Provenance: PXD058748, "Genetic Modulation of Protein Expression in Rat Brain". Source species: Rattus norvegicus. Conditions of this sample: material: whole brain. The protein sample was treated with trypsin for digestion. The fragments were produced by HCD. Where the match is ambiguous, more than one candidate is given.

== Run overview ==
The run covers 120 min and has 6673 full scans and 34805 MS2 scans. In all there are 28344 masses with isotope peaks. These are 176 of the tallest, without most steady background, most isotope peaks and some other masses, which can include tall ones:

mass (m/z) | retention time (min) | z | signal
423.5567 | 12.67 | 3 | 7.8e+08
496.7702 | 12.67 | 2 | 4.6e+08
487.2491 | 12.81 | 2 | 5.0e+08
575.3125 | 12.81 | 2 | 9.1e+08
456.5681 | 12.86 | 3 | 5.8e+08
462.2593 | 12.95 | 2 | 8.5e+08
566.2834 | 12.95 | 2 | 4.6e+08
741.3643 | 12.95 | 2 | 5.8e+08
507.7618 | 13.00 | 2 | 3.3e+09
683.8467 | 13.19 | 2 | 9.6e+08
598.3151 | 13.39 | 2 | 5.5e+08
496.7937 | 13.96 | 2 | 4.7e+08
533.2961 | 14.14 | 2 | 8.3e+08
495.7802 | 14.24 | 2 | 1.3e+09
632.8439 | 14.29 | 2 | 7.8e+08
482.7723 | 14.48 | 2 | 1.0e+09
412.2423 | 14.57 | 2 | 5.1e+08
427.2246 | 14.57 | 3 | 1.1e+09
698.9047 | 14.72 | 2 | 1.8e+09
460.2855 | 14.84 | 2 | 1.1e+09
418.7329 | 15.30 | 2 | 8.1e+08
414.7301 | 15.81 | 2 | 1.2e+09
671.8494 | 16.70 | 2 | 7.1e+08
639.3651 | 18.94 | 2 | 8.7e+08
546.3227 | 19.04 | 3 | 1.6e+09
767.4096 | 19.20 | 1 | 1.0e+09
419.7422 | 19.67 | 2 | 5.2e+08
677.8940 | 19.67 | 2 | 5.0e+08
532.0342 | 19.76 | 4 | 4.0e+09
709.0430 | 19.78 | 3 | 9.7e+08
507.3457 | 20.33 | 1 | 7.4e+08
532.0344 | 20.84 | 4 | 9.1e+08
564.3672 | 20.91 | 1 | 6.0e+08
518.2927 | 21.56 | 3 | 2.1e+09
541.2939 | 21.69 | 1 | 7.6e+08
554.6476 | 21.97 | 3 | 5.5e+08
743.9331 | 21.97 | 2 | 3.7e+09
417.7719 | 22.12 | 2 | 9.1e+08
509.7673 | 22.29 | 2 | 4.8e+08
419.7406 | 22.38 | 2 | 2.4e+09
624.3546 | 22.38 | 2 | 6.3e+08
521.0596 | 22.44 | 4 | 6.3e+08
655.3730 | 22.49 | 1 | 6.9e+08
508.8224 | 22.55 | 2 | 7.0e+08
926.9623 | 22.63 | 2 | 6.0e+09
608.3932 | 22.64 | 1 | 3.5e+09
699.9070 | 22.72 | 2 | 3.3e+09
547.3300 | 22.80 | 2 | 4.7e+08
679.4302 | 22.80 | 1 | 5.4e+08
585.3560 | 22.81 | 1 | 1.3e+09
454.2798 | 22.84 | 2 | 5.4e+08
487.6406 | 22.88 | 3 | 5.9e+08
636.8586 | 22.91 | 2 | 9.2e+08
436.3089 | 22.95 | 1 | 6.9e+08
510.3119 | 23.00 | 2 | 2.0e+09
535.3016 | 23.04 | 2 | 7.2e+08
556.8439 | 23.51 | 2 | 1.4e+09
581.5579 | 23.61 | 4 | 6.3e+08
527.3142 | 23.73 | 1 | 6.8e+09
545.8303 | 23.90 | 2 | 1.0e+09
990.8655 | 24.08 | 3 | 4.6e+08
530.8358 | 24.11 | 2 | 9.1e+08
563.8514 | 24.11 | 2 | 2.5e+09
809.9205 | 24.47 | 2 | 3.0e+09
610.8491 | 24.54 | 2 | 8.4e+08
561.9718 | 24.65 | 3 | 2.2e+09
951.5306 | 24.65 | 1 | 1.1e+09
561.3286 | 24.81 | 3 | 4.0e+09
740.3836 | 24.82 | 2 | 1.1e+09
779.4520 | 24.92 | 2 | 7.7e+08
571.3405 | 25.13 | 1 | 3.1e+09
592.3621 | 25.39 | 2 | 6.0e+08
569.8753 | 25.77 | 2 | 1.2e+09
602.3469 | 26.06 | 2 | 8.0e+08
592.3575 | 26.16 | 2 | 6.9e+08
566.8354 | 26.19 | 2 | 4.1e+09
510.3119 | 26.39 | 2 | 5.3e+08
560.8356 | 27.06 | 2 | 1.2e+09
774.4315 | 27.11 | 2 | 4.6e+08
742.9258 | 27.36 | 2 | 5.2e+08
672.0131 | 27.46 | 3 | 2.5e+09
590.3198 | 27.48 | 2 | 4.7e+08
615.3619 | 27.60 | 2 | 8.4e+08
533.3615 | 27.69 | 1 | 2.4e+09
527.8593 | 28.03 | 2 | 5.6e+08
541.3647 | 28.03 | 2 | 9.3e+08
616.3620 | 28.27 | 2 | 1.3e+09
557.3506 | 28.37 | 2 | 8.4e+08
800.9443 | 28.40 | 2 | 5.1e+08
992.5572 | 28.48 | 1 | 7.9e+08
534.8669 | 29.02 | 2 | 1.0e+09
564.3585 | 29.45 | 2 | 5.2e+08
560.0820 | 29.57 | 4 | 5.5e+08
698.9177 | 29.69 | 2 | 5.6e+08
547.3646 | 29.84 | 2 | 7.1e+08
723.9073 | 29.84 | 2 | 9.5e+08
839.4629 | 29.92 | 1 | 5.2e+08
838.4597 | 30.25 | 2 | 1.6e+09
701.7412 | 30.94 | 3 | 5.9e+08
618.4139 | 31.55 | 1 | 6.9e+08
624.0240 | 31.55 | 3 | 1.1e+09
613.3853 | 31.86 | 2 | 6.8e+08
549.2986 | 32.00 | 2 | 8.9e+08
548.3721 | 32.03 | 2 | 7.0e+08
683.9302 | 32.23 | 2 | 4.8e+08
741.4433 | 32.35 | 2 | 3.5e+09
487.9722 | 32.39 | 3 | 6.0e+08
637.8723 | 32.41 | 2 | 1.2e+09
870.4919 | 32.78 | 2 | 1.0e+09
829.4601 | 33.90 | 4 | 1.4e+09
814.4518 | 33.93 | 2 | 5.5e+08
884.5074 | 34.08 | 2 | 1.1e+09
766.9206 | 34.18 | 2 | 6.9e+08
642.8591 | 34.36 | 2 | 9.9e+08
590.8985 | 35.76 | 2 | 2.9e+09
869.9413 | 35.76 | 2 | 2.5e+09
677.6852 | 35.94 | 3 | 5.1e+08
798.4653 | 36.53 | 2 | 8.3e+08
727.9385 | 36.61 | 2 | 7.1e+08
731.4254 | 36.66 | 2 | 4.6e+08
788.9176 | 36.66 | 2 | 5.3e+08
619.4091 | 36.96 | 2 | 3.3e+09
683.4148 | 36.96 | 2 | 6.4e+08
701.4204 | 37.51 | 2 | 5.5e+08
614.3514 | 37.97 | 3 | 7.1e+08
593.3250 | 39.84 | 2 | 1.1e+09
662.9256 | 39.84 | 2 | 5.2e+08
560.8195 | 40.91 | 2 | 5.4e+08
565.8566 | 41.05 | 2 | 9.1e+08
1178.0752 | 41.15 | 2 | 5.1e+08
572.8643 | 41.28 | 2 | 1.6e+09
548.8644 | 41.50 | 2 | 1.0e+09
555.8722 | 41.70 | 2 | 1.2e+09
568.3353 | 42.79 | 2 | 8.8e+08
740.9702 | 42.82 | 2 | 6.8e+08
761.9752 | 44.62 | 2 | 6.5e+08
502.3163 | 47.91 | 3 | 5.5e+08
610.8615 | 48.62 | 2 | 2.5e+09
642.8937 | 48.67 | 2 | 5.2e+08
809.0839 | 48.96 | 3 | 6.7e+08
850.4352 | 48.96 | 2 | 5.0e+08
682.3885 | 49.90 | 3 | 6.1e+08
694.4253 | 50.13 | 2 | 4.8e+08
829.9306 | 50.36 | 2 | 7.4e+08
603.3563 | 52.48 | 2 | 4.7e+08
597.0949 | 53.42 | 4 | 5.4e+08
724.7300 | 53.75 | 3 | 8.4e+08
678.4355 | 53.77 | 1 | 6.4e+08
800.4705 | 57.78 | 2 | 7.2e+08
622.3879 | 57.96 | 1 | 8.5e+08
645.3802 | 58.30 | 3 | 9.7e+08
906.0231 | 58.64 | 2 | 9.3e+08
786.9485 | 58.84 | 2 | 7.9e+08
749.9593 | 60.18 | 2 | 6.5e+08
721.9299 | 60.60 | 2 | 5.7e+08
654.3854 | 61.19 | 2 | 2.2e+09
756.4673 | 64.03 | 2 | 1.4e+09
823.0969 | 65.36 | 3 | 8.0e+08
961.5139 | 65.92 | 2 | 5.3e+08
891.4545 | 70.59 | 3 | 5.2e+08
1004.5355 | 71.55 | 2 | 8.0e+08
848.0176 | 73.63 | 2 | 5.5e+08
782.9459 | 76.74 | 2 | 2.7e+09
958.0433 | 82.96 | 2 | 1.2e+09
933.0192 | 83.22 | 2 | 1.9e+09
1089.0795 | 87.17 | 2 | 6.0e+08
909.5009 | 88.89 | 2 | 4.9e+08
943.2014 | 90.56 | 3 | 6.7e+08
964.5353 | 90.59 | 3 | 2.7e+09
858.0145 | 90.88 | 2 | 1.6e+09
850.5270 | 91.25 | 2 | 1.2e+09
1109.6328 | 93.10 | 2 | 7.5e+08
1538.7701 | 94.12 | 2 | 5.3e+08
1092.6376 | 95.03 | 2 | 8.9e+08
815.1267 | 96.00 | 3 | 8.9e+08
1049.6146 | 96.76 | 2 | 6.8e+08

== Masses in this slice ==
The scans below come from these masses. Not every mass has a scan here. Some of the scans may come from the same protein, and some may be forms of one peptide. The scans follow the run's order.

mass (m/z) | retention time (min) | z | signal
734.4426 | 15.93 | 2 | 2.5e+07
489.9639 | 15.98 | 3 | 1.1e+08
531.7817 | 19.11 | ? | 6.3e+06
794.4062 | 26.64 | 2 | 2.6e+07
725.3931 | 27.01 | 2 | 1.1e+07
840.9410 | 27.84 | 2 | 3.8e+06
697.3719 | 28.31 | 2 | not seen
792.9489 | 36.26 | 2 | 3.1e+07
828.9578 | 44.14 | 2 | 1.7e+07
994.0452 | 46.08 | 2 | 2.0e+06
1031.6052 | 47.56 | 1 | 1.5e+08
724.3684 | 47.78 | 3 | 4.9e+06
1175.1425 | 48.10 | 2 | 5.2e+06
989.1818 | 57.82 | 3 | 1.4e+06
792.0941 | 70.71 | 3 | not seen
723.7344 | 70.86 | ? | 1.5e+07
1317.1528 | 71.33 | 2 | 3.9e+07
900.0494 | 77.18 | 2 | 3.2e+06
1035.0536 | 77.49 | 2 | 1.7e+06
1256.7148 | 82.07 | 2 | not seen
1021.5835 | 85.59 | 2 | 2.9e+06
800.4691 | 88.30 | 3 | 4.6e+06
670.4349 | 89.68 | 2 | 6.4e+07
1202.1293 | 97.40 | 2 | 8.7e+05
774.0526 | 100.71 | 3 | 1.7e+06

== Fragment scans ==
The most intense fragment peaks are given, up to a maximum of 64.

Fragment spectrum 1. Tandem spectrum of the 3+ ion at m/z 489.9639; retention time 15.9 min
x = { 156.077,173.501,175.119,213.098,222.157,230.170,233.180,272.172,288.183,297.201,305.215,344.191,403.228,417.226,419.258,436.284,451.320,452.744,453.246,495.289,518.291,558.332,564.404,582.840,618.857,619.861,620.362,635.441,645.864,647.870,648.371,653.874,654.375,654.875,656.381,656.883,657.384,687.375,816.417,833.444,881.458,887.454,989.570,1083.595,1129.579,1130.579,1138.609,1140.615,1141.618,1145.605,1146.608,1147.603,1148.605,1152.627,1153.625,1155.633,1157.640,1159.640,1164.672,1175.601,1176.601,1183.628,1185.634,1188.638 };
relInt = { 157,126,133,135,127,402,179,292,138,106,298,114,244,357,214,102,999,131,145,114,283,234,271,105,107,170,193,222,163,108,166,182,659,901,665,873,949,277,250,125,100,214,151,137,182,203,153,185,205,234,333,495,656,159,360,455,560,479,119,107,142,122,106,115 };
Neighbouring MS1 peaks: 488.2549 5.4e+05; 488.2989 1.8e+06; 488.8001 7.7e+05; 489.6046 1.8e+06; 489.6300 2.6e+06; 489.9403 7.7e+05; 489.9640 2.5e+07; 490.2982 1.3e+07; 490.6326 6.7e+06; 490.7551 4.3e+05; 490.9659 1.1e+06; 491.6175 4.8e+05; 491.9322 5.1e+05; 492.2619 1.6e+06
Proposed peptides:
1) (tmtpro)-NREEAIK(tmtpro) 99%
Annotated peaks: 451.320 y1+ +K(tmtpro); 564.404 y2+ +I; 635.441 y3+ +A; 419.258 b1+ +(tmtpro)-N; 288.183 b2++ +R; 833.444 b4+ +EE; 417.226 b4++; 452.744 b5++ +A; 558.332 b2-NH3+; 687.375 b3-NH3+; 344.191 b3-NH3++; 816.417 b4-NH3+; 887.454 b5-NH3+; 305.215 whole tag; 453.246 b5++ 13C

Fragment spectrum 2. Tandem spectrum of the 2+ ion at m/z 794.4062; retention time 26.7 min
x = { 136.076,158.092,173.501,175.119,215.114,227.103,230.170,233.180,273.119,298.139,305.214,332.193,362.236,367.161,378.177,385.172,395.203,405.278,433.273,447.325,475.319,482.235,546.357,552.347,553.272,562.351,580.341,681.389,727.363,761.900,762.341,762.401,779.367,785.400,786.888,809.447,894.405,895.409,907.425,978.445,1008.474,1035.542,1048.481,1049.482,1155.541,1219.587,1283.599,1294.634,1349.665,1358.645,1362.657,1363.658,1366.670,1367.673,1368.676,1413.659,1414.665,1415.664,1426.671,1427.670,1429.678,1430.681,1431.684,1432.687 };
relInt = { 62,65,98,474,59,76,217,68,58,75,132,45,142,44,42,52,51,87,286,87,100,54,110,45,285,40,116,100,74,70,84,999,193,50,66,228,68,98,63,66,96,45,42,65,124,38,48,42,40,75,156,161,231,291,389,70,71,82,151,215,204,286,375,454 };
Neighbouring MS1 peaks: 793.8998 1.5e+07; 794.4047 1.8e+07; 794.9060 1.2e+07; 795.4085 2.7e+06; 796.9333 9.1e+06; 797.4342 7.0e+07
Proposed peptides:
1) (tmtpro)-QFTQPEASYGR 99%
Annotated peaks: 175.119 y1+ +R; 395.203 y3+ +YG; 482.235 y4+ +S; 553.272 y5+ +A; 779.367 y7+ +PE; 907.425 y8+ +Q; 1008.474 y9+ +T; 1155.541 y10+ +F; 433.273 b1+ +(tmtpro)-Q; 580.341 b2+ +F; 681.389 b3+ +T; 809.447 b4+ +Q; 1035.542 b6+ +PE; 158.092 y1-NH3+; 215.114 y2-NH3+; 378.177 y3-NH3+; 762.341 y7-NH3+; 405.278 a1+; 552.347 a2+; 785.400 precursor-H2O++; 298.139 internal-PEA; 385.172 internal-PEAS; 136.076 imm Y; 305.214 whole tag

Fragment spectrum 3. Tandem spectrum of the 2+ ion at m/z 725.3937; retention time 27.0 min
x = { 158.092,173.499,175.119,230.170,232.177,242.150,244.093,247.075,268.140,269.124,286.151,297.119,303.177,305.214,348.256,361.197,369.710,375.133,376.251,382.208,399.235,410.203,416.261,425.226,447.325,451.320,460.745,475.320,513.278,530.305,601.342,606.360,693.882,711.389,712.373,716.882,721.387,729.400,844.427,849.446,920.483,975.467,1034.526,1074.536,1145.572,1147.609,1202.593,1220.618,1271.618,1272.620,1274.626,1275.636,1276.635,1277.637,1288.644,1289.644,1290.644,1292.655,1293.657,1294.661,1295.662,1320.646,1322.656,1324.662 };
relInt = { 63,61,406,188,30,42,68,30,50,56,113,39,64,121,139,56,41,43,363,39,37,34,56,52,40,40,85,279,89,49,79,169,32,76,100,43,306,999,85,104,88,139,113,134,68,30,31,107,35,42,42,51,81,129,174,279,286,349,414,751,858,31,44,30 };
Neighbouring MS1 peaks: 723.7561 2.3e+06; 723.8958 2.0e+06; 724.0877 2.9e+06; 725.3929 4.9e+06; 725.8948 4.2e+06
Proposed peptides:
1) (tmtpro)-AVMDQANLQR 99%
Annotated peaks: 175.119 y1+ +R; 303.177 y2+ +Q; 416.261 y3+ +L; 530.305 y4+ +N; 601.342 y5+ +A; 729.400 y6+ +Q; 844.427 y7+ +D; 975.467 y8+ +M; 1074.536 y9+ +V; 376.251 b1+ +(tmtpro)-A; 475.320 b2+ +V; 606.360 b3+ +M; 721.387 b4+ +D; 849.446 b5+ +Q; 920.483 b6+ +A; 1034.526 b7+ +N; 1147.609 b8+ +L; 158.092 y1-NH3+; 286.151 y2-NH3+; 399.235 y3-NH3+; 513.278 y4-NH3+; 712.373 y6-NH3+; 348.256 a1+; 447.325 a2+; 716.882 precursor-NH3++; 242.150 internal-LQ; 244.093 internal-DQ; 247.075 internal-MD; 375.133 internal-MDQ; 305.214 whole tag

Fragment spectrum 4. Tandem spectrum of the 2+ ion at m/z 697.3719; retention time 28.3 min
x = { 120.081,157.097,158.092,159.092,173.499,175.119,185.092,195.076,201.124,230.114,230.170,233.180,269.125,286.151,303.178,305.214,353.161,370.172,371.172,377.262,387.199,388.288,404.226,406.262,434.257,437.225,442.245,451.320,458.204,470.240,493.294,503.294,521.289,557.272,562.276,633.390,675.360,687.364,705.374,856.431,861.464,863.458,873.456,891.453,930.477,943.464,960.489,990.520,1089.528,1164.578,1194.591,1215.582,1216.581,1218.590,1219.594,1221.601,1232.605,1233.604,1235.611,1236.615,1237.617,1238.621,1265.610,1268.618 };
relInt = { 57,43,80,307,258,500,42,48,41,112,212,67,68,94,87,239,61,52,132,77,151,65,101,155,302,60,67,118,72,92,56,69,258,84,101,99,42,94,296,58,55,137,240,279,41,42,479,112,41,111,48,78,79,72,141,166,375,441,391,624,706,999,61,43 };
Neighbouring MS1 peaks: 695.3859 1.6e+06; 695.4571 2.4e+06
Proposed peptides:
1) (tmtpro)-ESPSWVTQR 99%
Annotated peaks: 175.119 y1+ +R; 303.178 y2+ +Q; 404.226 y3+ +T; 503.294 y4+ +V; 873.456 y7+ +PSW; 960.489 y8+ +S; 434.257 b1+ +(tmtpro)-E; 521.289 b2+ +S; 705.374 b4+ +PS; 891.453 b5+ +W; 990.520 b6+ +V; 158.092 y1-NH3+; 286.151 y2-NH3+; 387.199 y3-NH3+; 856.431 y7-NH3+; 943.464 y8-NH3+; 687.364 b4-H2O+; 406.262 a1+; 493.294 a2+; 863.458 a5+; 353.161 internal-PSW-H2O; 371.172 internal-PSW; 458.204 internal-SPSW; 470.240 internal-PSWV; 159.092 imm W; 305.214 whole tag

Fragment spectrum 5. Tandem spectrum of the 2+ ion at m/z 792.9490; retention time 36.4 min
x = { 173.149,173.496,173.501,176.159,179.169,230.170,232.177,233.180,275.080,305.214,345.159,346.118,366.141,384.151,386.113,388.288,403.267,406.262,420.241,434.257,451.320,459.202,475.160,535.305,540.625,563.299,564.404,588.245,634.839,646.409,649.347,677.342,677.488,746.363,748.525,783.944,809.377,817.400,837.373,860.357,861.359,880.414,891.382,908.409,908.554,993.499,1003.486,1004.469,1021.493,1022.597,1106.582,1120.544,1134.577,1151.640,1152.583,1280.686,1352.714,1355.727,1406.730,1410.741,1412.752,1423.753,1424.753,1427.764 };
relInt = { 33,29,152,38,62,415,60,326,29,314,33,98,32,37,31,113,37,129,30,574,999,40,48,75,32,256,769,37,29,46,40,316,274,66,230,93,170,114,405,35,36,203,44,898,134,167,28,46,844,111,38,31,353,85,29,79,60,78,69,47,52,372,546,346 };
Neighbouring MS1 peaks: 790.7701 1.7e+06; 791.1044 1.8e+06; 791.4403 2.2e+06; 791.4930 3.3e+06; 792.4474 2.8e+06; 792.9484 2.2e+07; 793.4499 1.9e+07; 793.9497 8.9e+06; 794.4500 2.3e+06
Proposed peptides:
1) (tmtpro)-EENC(cam)AILK(tmtpro) 99%
Annotated peaks: 451.320 y1+ +K(tmtpro); 564.404 y2+ +L; 677.488 y3+ +I; 748.525 y4+ +A; 908.554 y5+ +C(cam); 1022.597 y6+ +N; 1151.640 y7+ +E; 434.257 b1+ +(tmtpro)-E; 563.299 b2+ +E; 677.342 b3+ +N; 837.373 b4+ +C(cam); 908.409 b5+ +A; 1021.493 b6+ +I; 1134.577 b7+ +L; 891.382 b5-NH3+; 1003.486 b6-H2O+; 1004.469 b6-NH3+; 406.262 a1+; 535.305 a2+; 649.347 a3+; 809.377 a4+; 880.414 a5+; 993.499 a6+; 1106.582 a7+; 783.944 precursor-H2O++; 275.080 internal-NC(cam); 345.159 internal-C(cam)AI; 346.118 internal-NC(cam)A; 459.202 internal-NC(cam)AI; 475.160 internal-ENC(cam)A; 305.214 whole tag

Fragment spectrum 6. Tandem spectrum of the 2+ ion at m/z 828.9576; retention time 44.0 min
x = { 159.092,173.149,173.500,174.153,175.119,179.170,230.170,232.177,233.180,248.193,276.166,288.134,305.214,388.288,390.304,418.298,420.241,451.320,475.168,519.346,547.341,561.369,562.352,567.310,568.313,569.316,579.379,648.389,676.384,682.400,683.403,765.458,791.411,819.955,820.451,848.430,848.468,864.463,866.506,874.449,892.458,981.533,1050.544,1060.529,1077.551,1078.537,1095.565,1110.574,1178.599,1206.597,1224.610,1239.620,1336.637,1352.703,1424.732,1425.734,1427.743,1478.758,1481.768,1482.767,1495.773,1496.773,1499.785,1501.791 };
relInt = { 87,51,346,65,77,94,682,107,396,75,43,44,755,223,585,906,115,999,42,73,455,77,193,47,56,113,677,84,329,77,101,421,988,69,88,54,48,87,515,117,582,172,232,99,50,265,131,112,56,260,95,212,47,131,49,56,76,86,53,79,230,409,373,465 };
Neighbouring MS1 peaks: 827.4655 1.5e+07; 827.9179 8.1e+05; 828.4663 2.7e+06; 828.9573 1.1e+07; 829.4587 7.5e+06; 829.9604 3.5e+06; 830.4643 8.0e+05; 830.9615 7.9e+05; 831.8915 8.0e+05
Proposed peptides:
1) (tmtpro)-IEEDTWQK(tmtpro) 99%
Annotated peaks: 451.320 y1+ +K(tmtpro); 579.379 y2+ +Q; 765.458 y3+ +W; 866.506 y4+ +T; 981.533 y5+ +D; 1110.574 y6+ +E; 1239.620 y7+ +E; 418.298 b1+ +(tmtpro)-I; 547.341 b2+ +E; 676.384 b3+ +E; 791.411 b4+ +D; 892.458 b5+ +T; 1078.537 b6+ +W; 1206.597 b7+ +Q; 561.369 y2-H2O+; 562.352 y2-NH3+; 874.449 b5-H2O+; 1060.529 b6-H2O+; 390.304 a1+; 519.346 a2+; 648.389 a3+; 864.463 a5+; 1050.544 a6+; 1178.599 a7+; 819.955 precursor-H2O++; 820.451 precursor-NH3++; 288.134 internal-TW; 475.168 internal-EEDT; 159.092 imm W; 305.214 whole tag

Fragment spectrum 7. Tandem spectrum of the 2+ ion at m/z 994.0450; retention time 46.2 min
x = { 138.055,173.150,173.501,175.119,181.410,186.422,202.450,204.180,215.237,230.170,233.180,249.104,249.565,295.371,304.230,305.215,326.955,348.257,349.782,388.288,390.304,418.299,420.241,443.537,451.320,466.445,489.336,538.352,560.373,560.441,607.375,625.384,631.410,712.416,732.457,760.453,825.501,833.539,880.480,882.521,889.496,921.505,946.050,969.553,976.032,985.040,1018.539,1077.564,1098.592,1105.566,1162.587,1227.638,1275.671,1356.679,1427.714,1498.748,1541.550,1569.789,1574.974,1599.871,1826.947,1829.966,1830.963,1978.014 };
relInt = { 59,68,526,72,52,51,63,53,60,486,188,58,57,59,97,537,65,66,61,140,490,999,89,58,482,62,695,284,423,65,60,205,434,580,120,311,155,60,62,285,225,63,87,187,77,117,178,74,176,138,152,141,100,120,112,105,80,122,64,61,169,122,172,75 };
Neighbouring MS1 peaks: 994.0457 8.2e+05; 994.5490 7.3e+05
Proposed peptides:
1) (tmtpro)-LAAAEEESGLSSSK(tmtpro) 99%
Annotated peaks: 451.320 y1+ +K(tmtpro); 538.352 y2+ +S; 625.384 y3+ +S; 712.416 y4+ +S; 825.501 y5+ +L; 882.521 y6+ +G; 969.553 y7+ +S; 1098.592 y8+ +E; 1227.638 y9+ +E; 1356.679 y10+ +E; 1427.714 y11+ +A; 1498.748 y12+ +A; 1569.789 y13+ +A; 418.299 b1+ +(tmtpro)-L; 489.336 b2+ +A; 560.373 b3+ +A; 631.410 b4+ +A; 760.453 b5+ +E; 889.496 b6+ +E; 1018.539 b7+ +E; 1105.566 b8+ +S; 1162.587 b9+ +G; 1275.671 b10+ +L; 607.375 y3-H2O+; 390.304 a1+; 732.457 a5+; 985.040 precursor-H2O++; 305.215 whole tag

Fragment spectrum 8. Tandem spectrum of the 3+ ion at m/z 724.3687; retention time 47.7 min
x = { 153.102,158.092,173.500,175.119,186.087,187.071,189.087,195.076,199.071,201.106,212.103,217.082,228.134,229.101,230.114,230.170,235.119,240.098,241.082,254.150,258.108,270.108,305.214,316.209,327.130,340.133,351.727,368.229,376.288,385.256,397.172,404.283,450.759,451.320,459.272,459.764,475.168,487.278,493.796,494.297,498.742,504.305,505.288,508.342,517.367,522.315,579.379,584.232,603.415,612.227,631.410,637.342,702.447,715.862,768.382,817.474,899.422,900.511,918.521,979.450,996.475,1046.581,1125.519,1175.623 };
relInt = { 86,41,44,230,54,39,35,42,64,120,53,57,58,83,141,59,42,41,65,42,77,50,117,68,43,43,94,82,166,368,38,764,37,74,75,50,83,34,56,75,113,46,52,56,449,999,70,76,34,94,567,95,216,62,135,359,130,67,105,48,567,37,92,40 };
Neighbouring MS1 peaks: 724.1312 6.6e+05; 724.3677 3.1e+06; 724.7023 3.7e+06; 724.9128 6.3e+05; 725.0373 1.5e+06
Proposed peptides:
1) (tmtpro)-VLNADTQEPMMDHPLR 99%
Annotated peaks: 175.119 y1+ +R; 385.256 y3+ +PL; 522.315 y4+ +H; 637.342 y5+ +D; 768.382 y6+ +M; 899.422 y7+ +M; 996.475 y8+ +P; 498.742 y8++; 1125.519 y9+ +E; 404.283 b1+ +(tmtpro)-V; 517.367 b2+ +L; 631.410 b3+ +N; 702.447 b4+ +A; 817.474 b5+ +D; 918.521 b6+ +T; 1046.581 b7+ +Q; 1175.623 b8+ +E; 158.092 y1-NH3+; 368.229 y3-NH3+; 504.305 y4-H2O+; 505.288 y4-NH3+; 979.450 y8-NH3+; 900.511 b6-H2O+; 376.288 a1+; 603.415 a3+; 186.087 internal-NA; 187.071 internal-AD; 189.087 internal-DT-CO; 199.071 internal-DT-H2O; 201.106 internal-PM-CO; 212.103 internal-TQ-H2O; 217.082 internal-DT; 228.134 internal-LN; 229.101 internal-PM; 230.114 internal-TQ; 235.119 internal-HP; 240.098 internal-QE-H2O; 258.108 internal-QE; 475.168 internal-PMMD; 612.227 internal-PMMDH; 305.214 whole tag

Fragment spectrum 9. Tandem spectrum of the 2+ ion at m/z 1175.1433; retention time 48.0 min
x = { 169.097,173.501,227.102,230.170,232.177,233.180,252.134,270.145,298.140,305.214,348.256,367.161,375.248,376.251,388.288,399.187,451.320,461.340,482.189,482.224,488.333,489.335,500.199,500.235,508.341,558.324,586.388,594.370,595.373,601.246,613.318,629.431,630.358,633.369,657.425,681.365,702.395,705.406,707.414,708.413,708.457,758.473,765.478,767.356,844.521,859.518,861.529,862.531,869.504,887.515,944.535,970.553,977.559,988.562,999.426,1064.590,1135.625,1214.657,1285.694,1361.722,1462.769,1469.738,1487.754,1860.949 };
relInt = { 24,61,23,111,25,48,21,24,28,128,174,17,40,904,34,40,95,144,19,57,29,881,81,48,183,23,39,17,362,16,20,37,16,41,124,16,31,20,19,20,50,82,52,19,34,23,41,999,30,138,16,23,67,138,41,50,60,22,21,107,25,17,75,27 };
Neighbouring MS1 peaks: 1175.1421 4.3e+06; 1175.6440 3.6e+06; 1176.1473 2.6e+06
Proposed peptides:
1) (tmtpro)-ALPATETPEASDPGISGK(tmtpro) 99%
Annotated peaks: 451.320 y1+ +K(tmtpro); 508.341 y2+ +G; 595.373 y3+ +S; 708.457 y4+ +I; 765.478 y5+ +G; 862.531 y6+ +P; 977.559 y7+ +D; 1064.590 y8+ +S; 1135.625 y9+ +A; 1361.722 y11+ +PE; 681.365 y11++; 1462.769 y12+ +T; 1860.949 y16+; 376.251 b1+ +(tmtpro)-A; 489.335 b2+ +L; 586.388 b3+ +P; 657.425 b4+ +A; 758.473 b5+ +T; 887.515 b6+ +E; 988.562 b7+ +T; 1214.657 b9+ +PE; 1285.694 b10+ +A; 1487.754 b12+ +SD; 844.521 y6-H2O+; 869.504 b6-H2O+; 970.553 b7-H2O+; 1469.738 b12-H2O+; 348.256 a1+; 461.340 a2+; 629.431 a4+; 859.518 a6+; 169.097 internal-PA; 227.102 internal-PE; 252.134 internal-PAT-H2O; 270.145 internal-PAT; 298.140 internal-PEA; 399.187 internal-PATE; 500.199 internal-PEASD; 500.235 internal-PATET; 305.214 whole tag

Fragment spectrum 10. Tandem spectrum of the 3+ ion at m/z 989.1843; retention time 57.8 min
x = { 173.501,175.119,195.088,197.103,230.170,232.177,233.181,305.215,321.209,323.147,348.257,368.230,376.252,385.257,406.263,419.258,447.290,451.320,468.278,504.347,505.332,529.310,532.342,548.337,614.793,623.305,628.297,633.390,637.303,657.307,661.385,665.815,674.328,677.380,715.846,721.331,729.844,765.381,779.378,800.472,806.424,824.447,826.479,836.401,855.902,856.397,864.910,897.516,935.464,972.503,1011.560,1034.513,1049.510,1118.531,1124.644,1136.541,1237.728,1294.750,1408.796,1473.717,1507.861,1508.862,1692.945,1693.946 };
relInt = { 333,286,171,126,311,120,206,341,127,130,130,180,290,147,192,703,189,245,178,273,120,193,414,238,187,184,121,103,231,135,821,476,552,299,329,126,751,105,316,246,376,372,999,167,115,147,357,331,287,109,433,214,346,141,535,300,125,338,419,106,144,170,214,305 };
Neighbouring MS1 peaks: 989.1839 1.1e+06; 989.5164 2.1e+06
Proposed peptides:
1) (tmtpro)-AATEEENSHGQVNGILNAPSLGSPIR 99%
Annotated peaks: 175.119 y1+ +R; 385.257 y3+ +PI; 529.310 y5+ +GS; 826.479 y8+ +PSL; 897.516 y9+ +A; 1011.560 y10+ +N; 1124.644 y11+ +L; 1237.728 y12+ +I; 1294.750 y13+ +G; 1408.796 y14+ +N; 1507.861 y15+ +V; 1692.945 y17+ +GQ; 376.252 b1+ +(tmtpro)-A; 447.290 b2+ +A; 548.337 b3+ +T; 677.380 b4+ +E; 806.424 b5+ +E; 935.464 b6+ +E; 1049.510 b7+ +N; 1136.541 b8+ +S; 637.303 b9++ +H; 665.815 b10++ +G; 729.844 b11++ +Q; 779.378 b12++ +V; 836.401 b13++ +N; 864.910 b14++ +G; 368.230 y3-NH3+; 1118.531 b8-H2O+; 628.297 b9-H2O++; 657.307 b10-NH3++; 721.331 b11-NH3++; 855.902 b14-H2O++; 856.397 b14-NH3++; 348.257 a1+; 195.088 internal-HG; 323.147 internal-HGQ; 305.215 whole tag; 1508.862 y15+ 13C; 1693.946 y17+ 13C

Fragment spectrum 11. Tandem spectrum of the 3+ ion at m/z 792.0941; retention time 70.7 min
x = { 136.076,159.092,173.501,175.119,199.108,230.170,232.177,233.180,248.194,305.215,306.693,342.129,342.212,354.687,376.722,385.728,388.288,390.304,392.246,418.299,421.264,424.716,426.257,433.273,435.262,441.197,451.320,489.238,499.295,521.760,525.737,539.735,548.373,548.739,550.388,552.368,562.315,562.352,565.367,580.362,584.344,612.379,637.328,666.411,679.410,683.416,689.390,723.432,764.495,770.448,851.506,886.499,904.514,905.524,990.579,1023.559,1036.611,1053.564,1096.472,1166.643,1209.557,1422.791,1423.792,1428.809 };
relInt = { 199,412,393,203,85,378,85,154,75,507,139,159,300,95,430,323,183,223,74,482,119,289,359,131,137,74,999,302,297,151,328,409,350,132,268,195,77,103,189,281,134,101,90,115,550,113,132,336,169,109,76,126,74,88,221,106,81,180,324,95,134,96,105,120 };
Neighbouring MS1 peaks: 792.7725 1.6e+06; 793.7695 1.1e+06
Proposed peptides:
1) (tmtpro)-QQQYSDLLAHDQLLLER 45%
2) something else 55%
Annotated peaks: 175.119 y1+ +R; 886.499 y7+; 1023.559 y8+ +H; 433.273 b1+ +(tmtpro)-Q; 689.390 b3+ +QQ; 136.076 imm Y; 305.215 whole tag

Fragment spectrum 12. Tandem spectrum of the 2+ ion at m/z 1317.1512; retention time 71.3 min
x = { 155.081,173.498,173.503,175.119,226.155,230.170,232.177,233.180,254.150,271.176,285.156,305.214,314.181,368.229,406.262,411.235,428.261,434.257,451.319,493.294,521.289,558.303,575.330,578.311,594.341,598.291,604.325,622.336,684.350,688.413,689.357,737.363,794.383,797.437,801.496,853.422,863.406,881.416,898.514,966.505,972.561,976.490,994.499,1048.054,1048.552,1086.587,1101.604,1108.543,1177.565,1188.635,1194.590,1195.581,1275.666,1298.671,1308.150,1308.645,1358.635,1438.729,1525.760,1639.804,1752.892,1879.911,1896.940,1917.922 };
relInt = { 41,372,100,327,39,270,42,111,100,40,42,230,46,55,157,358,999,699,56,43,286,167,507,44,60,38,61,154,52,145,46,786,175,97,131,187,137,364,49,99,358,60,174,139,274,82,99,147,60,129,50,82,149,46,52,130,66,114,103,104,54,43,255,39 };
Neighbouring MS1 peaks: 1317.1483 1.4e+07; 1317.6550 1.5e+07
Proposed peptides:
1) (tmtpro)-ESTDGSINSYSSEGNLIFPGVR 99%
Annotated peaks: 175.119 y1+ +R; 428.261 y4+ +PGV; 575.330 y5+ +F; 688.413 y6+ +I; 801.496 y7+ +L; 972.561 y9+ +GN; 1101.604 y10+ +E; 1188.635 y11+ +S; 1275.666 y12+ +S; 1438.729 y13+ +Y; 1525.760 y14+ +S; 1639.804 y15+ +N; 1752.892 y16+ +I; 1896.940 y18+ +GS; 434.257 b1+ +(tmtpro)-E; 521.289 b2+ +S; 622.336 b3+ +T; 737.363 b4+ +D; 794.383 b5+ +G; 881.416 b6+ +S; 994.499 b7+ +I; 1108.543 b8+ +N; 1195.581 b9+ +S; 1358.635 b10+ +Y; 314.181 y3-NH3+; 411.235 y4-NH3+; 558.303 y5-NH3+; 898.514 y8-NH3+; 1879.911 y18-NH3+; 604.325 b3-H2O+; 863.406 b6-H2O+; 976.490 b7-H2O+; 1177.565 b9-H2O+; 406.262 a1+; 493.294 a2+; 594.341 a3+; 853.422 a6+; 966.505 a7+; 1308.150 precursor-H2O++; 1308.645 precursor-NH3++; 155.081 internal-PG; 254.150 internal-PGV; 285.156 internal-GNL; 305.214 whole tag

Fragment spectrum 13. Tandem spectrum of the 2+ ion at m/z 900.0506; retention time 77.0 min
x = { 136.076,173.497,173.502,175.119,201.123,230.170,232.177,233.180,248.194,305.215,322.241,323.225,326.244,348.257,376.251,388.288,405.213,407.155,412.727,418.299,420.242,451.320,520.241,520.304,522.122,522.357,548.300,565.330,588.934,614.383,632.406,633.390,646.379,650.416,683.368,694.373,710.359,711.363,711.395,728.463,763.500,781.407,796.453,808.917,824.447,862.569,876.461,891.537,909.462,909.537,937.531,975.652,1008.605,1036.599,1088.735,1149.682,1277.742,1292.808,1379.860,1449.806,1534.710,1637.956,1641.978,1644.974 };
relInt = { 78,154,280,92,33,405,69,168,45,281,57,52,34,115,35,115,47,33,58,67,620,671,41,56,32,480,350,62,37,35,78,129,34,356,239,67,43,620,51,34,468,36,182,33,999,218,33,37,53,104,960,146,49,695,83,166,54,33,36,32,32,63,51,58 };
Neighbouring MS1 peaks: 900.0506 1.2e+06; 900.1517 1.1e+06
Proposed peptides:
1) (tmtpro)-DQYLLVIQAK(tmtpro) 99%
Annotated peaks: 451.320 y1+ +K(tmtpro); 522.357 y2+ +A; 650.416 y3+ +Q; 763.500 y4+ +I; 862.569 y5+ +V; 975.652 y6+ +L; 1088.735 y7+ +L; 1379.860 y9+ +QY; 420.242 b1+ +(tmtpro)-D; 548.300 b2+ +Q; 711.363 b3+ +Y; 824.447 b4+ +L; 937.531 b5+ +L; 1036.599 b6+ +V; 1149.682 b7+ +I; 1277.742 b8+ +Q; 632.406 y3-H2O+; 633.390 y3-NH3+; 520.304 a2+; 683.368 a3+; 796.453 a4+; 909.537 a5+; 1008.605 a6+; 891.537 precursor-NH3++; 326.244 internal-LLV; 405.213 internal-QYL; 136.076 imm Y; 305.215 whole tag

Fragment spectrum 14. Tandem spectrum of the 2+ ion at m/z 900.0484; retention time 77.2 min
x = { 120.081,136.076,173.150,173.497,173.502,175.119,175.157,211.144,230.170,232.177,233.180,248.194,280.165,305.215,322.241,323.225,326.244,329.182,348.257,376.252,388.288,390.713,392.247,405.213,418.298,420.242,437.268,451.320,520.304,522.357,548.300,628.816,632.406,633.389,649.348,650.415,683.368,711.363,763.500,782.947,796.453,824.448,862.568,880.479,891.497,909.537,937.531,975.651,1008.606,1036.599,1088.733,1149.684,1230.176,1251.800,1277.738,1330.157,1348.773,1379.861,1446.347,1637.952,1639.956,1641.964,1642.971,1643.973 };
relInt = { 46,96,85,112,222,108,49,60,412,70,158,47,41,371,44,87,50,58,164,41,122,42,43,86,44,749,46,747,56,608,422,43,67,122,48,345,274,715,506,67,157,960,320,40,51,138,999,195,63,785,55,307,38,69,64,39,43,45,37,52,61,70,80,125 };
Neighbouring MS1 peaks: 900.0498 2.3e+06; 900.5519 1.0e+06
The same precursor as scan 13 and at about the same time. Shared peaks include scan 13's y1+, y2+, y3+, y4+, y5+, y6+, y7+ and y9+.
Proposed peptides:
1) (tmtpro)-DQYLLVIQAK(tmtpro) 99%
Annotated peaks: 451.320 y1+ +K(tmtpro); 522.357 y2+ +A; 650.415 y3+ +Q; 763.500 y4+ +I; 862.568 y5+ +V; 975.651 y6+ +L; 1088.733 y7+ +L; 1251.800 y8+ +Y; 1379.861 y9+ +Q; 420.242 b1+ +(tmtpro)-D; 548.300 b2+ +Q; 711.363 b3+ +Y; 824.448 b4+ +L; 937.531 b5+ +L; 1036.599 b6+ +V; 1149.684 b7+ +I; 1277.738 b8+ +Q; 1348.773 b9+ +A; 632.406 y3-H2O+; 633.389 y3-NH3+; 392.247 a1+; 520.304 a2+; 683.368 a3+; 796.453 a4+; 909.537 a5+; 1008.606 a6+; 326.244 internal-LLV; 405.213 internal-QYL; 136.076 imm Y; 305.215 whole tag

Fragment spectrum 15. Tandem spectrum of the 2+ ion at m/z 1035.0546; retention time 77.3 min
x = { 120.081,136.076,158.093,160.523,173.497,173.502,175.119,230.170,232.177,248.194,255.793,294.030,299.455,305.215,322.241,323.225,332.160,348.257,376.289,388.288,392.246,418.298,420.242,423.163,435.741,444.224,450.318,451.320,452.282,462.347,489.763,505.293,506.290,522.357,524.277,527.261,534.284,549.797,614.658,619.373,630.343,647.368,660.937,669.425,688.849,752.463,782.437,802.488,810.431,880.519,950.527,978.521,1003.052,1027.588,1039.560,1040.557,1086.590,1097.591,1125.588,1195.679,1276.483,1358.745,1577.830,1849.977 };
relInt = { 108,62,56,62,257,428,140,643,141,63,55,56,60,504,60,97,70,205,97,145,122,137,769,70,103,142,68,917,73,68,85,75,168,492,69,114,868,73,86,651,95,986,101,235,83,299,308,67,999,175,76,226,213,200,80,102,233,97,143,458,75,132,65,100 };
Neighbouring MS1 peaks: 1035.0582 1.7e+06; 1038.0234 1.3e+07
Proposed peptides:
1) (tmtpro)-DNIYPAFQM(ox)FAK(tmtpro) 99%
Annotated peaks: 451.320 y1+ +K(tmtpro); 522.357 y2+ +A; 669.425 y3+ +F; 630.343 y8++; 420.242 b1+ +(tmtpro)-D; 534.284 b2+ +N; 647.368 b3+ +I; 810.431 b4+ +Y; 978.521 b6+ +PA; 1125.588 b7+ +F; 752.463 y4-CH4SO+; 880.519 y5-CH4SO+; 1027.588 y6-CH4SO+; 1195.679 y8-CH4SO+; 1358.745 y9-CH4SO+; 392.246 a1+; 506.290 a2+; 619.373 a3+; 782.437 a4+; 950.527 a6+; 1097.591 a7+; 1003.052 precursor-CH4SO++; 332.160 internal-YPA; 444.224 internal-PAFQ; 120.081 imm F; 136.076 imm Y; 305.215 whole tag

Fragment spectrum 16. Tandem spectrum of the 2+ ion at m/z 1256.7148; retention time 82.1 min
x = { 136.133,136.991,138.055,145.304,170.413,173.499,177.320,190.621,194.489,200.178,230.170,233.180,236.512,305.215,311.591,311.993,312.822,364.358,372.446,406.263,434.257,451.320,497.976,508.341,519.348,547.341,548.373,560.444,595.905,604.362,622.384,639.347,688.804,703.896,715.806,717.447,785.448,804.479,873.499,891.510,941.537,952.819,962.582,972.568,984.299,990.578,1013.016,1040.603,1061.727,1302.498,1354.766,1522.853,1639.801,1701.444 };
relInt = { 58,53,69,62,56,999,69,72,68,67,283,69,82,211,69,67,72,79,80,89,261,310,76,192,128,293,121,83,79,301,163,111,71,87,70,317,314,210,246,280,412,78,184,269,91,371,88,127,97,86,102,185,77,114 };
Proposed peptides:
1) (tmtpro)-ELGLSSVPASGGLVGVYNGK(tmtpro) 99%
Annotated peaks: 451.320 y1+ +K(tmtpro); 508.341 y2+ +G; 622.384 y3+ +N; 785.448 y4+ +Y; 941.537 y6+ +GV; 1040.603 y7+ +V; 1354.766 y11+; 1522.853 y13+ +PA; 434.257 b1+ +(tmtpro)-E; 547.341 b2+ +L; 604.362 b3+ +G; 717.447 b4+ +L; 804.479 b5+ +S; 891.510 b6+ +S; 990.578 b7+ +V; 873.499 b6-H2O+; 972.568 b7-H2O+; 406.263 a1+; 519.348 a2+; 962.582 a7+; 305.215 whole tag

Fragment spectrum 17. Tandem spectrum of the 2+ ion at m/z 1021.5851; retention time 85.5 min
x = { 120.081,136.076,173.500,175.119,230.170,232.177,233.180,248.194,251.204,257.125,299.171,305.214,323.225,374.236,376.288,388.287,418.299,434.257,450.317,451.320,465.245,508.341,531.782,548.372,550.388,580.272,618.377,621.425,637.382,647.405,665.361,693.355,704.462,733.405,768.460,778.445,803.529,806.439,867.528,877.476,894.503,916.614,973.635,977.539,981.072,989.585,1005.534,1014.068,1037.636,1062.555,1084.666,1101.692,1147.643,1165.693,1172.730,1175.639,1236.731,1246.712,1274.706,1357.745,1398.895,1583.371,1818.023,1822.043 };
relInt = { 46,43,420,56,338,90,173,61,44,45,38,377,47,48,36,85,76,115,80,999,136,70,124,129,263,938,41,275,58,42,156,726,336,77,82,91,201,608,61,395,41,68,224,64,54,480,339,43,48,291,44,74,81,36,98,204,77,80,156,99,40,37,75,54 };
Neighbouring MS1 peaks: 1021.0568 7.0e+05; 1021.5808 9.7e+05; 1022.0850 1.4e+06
Proposed peptides:
1) (tmtpro)-C(cam)DIIAQGIVM(ox)AVK(tmtpro) 99%
Annotated peaks: 451.320 y1+ +K(tmtpro); 550.388 y2+ +V; 621.425 y3+ +A; 768.460 y4+ +M(ox); 867.528 y5+ +V; 1037.636 y7+ +GI; 1165.693 y8+ +Q; 1236.731 y9+ +A; 465.245 b1+ +(tmtpro)-C(cam); 580.272 b2+ +D; 693.355 b3+ +I; 806.439 b4+ +I; 877.476 b5+ +A; 1005.534 b6+ +Q; 1062.555 b7+ +G; 1175.639 b8+ +I; 1274.706 b9+ +V; 704.462 y4-CH4SO+; 803.529 y5-CH4SO+; 916.614 y6-CH4SO+; 973.635 y7-CH4SO+; 1101.692 y8-CH4SO+; 1172.730 y9-CH4SO+; 1398.895 y11-CH4SO+; 1357.745 b10-CH4SO+; 665.361 a3+; 778.445 a4+; 977.539 a6+; 1147.643 a8+; 1246.712 a9+; 989.585 precursor-CH4SO++; 257.125 internal-AQG; 299.171 internal-QGI; 305.214 whole tag

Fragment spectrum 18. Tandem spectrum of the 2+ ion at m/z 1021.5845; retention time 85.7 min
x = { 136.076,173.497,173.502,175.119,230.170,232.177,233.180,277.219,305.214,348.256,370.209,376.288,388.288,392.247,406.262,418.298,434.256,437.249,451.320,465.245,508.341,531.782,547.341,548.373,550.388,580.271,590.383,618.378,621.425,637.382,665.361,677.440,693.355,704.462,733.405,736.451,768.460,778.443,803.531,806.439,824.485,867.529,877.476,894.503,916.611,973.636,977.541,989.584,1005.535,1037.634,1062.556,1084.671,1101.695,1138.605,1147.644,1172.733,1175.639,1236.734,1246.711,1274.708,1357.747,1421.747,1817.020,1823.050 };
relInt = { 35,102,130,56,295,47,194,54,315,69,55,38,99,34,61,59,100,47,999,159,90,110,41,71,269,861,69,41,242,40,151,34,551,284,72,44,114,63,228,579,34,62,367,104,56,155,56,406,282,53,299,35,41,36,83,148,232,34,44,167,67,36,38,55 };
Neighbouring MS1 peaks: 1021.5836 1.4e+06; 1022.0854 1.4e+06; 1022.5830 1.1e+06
Same precursor as scan 17 and at about the same time. Recurring here: scan 17's b9+, y1+, y2+, y3+, y4+, y5+, y7+ and y9+.
Proposed peptides:
1) (tmtpro)-C(cam)DIIAQGIVM(ox)AVK(tmtpro) 99%
Annotated peaks: 451.320 y1+ +K(tmtpro); 550.388 y2+ +V; 621.425 y3+ +A; 768.460 y4+ +M(ox); 867.529 y5+ +V; 1037.634 y7+ +GI; 1236.734 y9+ +AQ; 465.245 b1+ +(tmtpro)-C(cam); 580.271 b2+ +D; 693.355 b3+ +I; 806.439 b4+ +I; 877.476 b5+ +A; 1005.535 b6+ +Q; 1062.556 b7+ +G; 1175.639 b8+ +I; 1274.708 b9+ +V; 1421.747 b10+ +M(ox); 704.462 y4-CH4SO+; 803.531 y5-CH4SO+; 916.611 y6-CH4SO+; 973.636 y7-CH4SO+; 1101.695 y8-CH4SO+; 1172.733 y9-CH4SO+; 1357.747 b10-CH4SO+; 437.249 a1+; 665.361 a3+; 778.443 a4+; 977.541 a6+; 1147.644 a8+; 1246.711 a9+; 989.584 precursor-CH4SO++; 370.209 internal-IAQG; 305.214 whole tag

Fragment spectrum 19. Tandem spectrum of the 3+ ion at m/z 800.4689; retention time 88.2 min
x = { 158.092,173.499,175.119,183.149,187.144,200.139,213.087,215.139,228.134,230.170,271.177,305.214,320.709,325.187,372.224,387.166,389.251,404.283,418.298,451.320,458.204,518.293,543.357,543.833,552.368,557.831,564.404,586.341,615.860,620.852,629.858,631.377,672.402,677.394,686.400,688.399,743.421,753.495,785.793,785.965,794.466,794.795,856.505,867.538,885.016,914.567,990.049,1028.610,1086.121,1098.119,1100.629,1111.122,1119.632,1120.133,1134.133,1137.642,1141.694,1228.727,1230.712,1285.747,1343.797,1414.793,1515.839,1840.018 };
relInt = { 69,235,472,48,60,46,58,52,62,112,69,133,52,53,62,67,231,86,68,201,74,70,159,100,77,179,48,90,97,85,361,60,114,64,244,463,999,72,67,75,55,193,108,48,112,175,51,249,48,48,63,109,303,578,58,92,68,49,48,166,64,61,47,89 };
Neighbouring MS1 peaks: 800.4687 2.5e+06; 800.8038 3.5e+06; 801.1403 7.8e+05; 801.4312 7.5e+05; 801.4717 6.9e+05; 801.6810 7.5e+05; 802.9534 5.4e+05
Proposed peptides:
1) (tmtpro)-VRPLNTEGSLNLLGLETIR 99%
Annotated peaks: 175.119 y1+ +R; 389.251 y3+ +TI; 518.293 y4+ +E; 631.377 y5+ +L; 688.399 y6+ +G; 914.567 y8+ +LL; 1028.610 y9+ +N; 1141.694 y10+ +L; 1228.727 y11+ +S; 1285.747 y12+ +G; 1414.793 y13+ +E; 1515.839 y14+ +T; 1840.018 y17+ +PLN; 404.283 b1+ +(tmtpro)-V; 557.831 b7++; 586.341 b8++ +G; 629.858 b9++ +S; 686.400 b10++ +L; 743.421 b11++ +N; 856.505 b13++ +LL; 885.016 b14++ +G; 158.092 y1-NH3+; 271.177 y2-NH3+; 372.224 y3-NH3+; 990.049 y18-NH3++; 543.357 b2-NH3+; 320.709 b3-NH3++; 753.495 b4-NH3+; 867.538 b5-NH3+; 620.852 b9-H2O++; 677.394 b10-H2O++; 794.466 precursor-H2O+++; 794.795 precursor-NH3+++; 187.144 internal-TI-CO; 200.139 internal-LN-CO; 215.139 internal-TI; 228.134 internal-LN; 325.187 internal-PLN; 305.214 whole tag

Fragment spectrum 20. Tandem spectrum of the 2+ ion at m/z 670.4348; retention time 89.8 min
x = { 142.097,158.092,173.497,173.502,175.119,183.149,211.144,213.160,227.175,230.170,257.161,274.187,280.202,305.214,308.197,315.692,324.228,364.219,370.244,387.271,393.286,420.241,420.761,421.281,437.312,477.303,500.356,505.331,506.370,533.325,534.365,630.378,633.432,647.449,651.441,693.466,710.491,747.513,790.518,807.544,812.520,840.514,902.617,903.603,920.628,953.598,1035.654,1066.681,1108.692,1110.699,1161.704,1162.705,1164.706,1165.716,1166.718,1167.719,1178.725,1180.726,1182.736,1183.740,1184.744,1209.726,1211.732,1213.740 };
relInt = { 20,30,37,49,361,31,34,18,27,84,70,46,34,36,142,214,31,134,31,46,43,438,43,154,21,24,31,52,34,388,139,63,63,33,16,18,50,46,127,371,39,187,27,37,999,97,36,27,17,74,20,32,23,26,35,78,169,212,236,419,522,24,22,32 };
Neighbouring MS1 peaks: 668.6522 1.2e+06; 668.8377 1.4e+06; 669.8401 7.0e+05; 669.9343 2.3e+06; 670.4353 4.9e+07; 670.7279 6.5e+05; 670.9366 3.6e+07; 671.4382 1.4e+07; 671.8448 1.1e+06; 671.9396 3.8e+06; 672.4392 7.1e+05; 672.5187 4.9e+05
Proposed peptides:
1) (tmtpro)-DLPPILLVR 99%
Annotated peaks: 175.119 y1+ +R; 274.187 y2+ +V; 387.271 y3+ +L; 500.356 y4+ +L; 710.491 y6+ +PI; 807.544 y7+ +P; 920.628 y8+ +L; 420.241 b1+ +(tmtpro)-D; 533.325 b2+ +L; 630.378 b3+ +P; 840.514 b5+ +PI; 953.598 b6+ +L; 1066.681 b7+ +L; 158.092 y1-NH3+; 257.161 y2-NH3+; 370.244 y3-NH3+; 693.466 y6-NH3+; 790.518 y7-NH3+; 903.603 y8-NH3+; 505.331 a2+; 812.520 a5+; 183.149 internal-LP-CO; 211.144 internal-LP; 213.160 internal-LV; 227.175 internal-IL; 308.197 internal-LPP; 324.228 internal-PIL; 421.281 internal-LPPI; 437.312 internal-PILL; 534.365 internal-PPILL; 633.432 internal-PPILLV; 305.214 whole tag

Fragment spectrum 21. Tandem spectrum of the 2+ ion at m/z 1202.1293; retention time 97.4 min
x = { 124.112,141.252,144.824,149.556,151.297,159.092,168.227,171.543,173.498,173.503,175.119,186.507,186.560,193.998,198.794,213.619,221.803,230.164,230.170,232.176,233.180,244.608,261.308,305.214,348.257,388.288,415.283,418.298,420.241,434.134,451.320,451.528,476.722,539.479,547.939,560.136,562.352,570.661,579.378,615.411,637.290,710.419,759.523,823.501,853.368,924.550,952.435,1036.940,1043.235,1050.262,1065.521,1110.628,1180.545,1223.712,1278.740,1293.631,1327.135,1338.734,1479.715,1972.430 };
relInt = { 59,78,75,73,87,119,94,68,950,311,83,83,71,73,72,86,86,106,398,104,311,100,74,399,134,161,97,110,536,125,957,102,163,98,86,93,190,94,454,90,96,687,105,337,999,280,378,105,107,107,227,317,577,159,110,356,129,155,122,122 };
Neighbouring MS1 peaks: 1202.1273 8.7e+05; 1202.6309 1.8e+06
Proposed peptides:
1) (tmtpro)-DC(cam)GTDVLDLWTLMQK(tmtpro) 99%
Annotated peaks: 451.320 y1+ +K(tmtpro); 579.378 y2+ +Q; 710.419 y3+ +M; 823.501 y4+ +L; 924.550 y5+ +T; 1110.628 y6+ +W; 1223.712 y7+ +L; 1338.734 y8+ +D; 420.241 b1+ +(tmtpro)-D; 637.290 b3+ +C(cam)G; 853.368 b5+ +TD; 952.435 b6+ +V; 1065.521 b7+ +L; 1180.545 b8+ +D; 1293.631 b9+ +L; 1479.715 b10+ +W; 562.352 y2-NH3+; 434.134 internal-C(cam)GTD; 159.092 imm W; 305.214 whole tag

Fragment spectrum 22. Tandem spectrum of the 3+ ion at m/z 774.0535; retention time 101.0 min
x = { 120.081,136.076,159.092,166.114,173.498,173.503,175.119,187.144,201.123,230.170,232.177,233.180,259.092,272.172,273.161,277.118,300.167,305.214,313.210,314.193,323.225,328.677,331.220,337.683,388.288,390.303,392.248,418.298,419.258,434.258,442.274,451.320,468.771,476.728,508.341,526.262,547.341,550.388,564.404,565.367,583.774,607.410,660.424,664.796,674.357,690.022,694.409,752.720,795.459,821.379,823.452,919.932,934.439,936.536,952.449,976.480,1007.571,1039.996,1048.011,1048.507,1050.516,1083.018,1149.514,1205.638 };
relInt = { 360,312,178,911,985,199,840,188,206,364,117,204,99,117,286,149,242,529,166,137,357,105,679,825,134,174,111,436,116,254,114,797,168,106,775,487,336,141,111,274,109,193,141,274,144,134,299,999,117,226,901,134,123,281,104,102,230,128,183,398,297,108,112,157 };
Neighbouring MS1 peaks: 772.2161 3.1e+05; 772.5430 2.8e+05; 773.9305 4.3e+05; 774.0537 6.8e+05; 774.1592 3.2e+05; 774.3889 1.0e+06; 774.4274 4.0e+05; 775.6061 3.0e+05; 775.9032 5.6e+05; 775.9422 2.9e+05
Proposed peptides:
1) (tmtpro)-LFEELAM(ox)DVYDEVDRR 99%
Annotated peaks: 175.119 y1+ +R; 331.220 y2+ +R; 166.114 y2++; 273.161 y4++ +VD; 674.357 y5+ +E; 337.683 y5++; 952.449 y7+ +YD; 476.728 y7++; 526.262 y8++ +V; 583.774 y9++ +D; 418.298 b1+ +(tmtpro)-L; 565.367 b2+ +F; 694.409 b3+ +E; 823.452 b4+ +E; 936.536 b5+ +L; 1007.571 b6+ +A; 313.210 y2-H2O+; 314.193 y2-NH3+; 328.677 y5-H2O++; 934.439 y7-H2O+; 1149.514 y9-NH3+; 1205.638 b8-CH4SO+; 390.303 a1+; 795.459 a4+; 752.720 precursor-CH4SO+++; 259.092 internal-EE; 277.118 internal-FE; 120.081 imm F; 136.076 imm Y; 305.214 whole tag

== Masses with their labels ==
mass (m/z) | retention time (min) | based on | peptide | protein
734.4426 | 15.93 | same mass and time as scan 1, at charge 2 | (tmtpro)-NREEAIK(tmtpro) | Myh9
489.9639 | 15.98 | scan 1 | (tmtpro)-NREEAIK(tmtpro) | Myh9
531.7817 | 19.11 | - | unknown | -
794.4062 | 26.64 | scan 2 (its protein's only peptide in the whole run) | (tmtpro)-QFTQPEASYGR | Dbnl (rests on one peptide)
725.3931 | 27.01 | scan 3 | (tmtpro)-AVMDQANLQR | Hspa4l
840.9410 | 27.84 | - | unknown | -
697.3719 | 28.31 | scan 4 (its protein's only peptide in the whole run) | (tmtpro)-ESPSWVTQR | Cacna1a (rests on one peptide)
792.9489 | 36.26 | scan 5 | (tmtpro)-EENC(cam)AILK(tmtpro) | Thop1
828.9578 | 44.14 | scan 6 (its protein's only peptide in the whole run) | (tmtpro)-IEEDTWQK(tmtpro) | Kcnma1 (rests on one peptide)
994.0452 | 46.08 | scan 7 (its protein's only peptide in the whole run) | (tmtpro)-LAAAEEESGLSSSK(tmtpro) | Tyrosine-protein kinase (Q2PYT3) (rests on one peptide)
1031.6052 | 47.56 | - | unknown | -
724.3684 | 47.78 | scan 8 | (tmtpro)-VLNADTQEPMMDHPLR | Apba1
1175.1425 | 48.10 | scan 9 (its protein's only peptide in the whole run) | (tmtpro)-ALPATETPEASDPGISGK(tmtpro) | RCG49771 (A6K4H7) (rests on one peptide)
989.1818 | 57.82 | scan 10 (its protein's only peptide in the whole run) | (tmtpro)-AATEEENSHGQVNGILNAPSLGSPIR | Ttbk2 (rests on one peptide)
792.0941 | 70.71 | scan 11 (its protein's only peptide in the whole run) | (tmtpro)-QQQYSDLLAHDQLLLER (only a guess) | Inpp5d, if the peptide is right (rests on one peptide)
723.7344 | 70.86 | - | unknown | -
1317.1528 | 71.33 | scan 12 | (tmtpro)-ESTDGSINSYSSEGNLIFPGVR | Rims1
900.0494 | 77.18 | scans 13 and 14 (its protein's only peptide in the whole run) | (tmtpro)-DQYLLVIQAK(tmtpro) | Cdh7 (rests on one peptide)
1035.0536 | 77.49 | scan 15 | (tmtpro)-DNIYPAFQM(ox)FAK(tmtpro) | Slc12a2
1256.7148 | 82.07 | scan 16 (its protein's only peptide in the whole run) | (tmtpro)-ELGLSSVPASGGLVGVYNGK(tmtpro) | Pcyox1 (rests on one peptide)
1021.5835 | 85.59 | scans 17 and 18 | (tmtpro)-C(cam)DIIAQGIVM(ox)AVK(tmtpro) | Sucla2
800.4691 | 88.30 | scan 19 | (tmtpro)-VRPLNTEGSLNLLGLETIR | Cdc42bpa
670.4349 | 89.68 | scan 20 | (tmtpro)-DLPPILLVR | Slc12a2
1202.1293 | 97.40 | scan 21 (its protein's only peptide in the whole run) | (tmtpro)-DC(cam)GTDVLDLWTLMQK(tmtpro) | Iah1 (rests on one peptide)
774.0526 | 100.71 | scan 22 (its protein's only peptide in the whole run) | (tmtpro)-LFEELAM(ox)DVYDEVDRR | Git1 (or a close relative) (rests on one peptide)

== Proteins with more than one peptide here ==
- Scans 15 and 20: 2 peptides of Solute carrier family 12 member 2 (Slc12a2, E9PTX9). These scans cover residues 623-634 and 1184-1192 of its 1203 residues.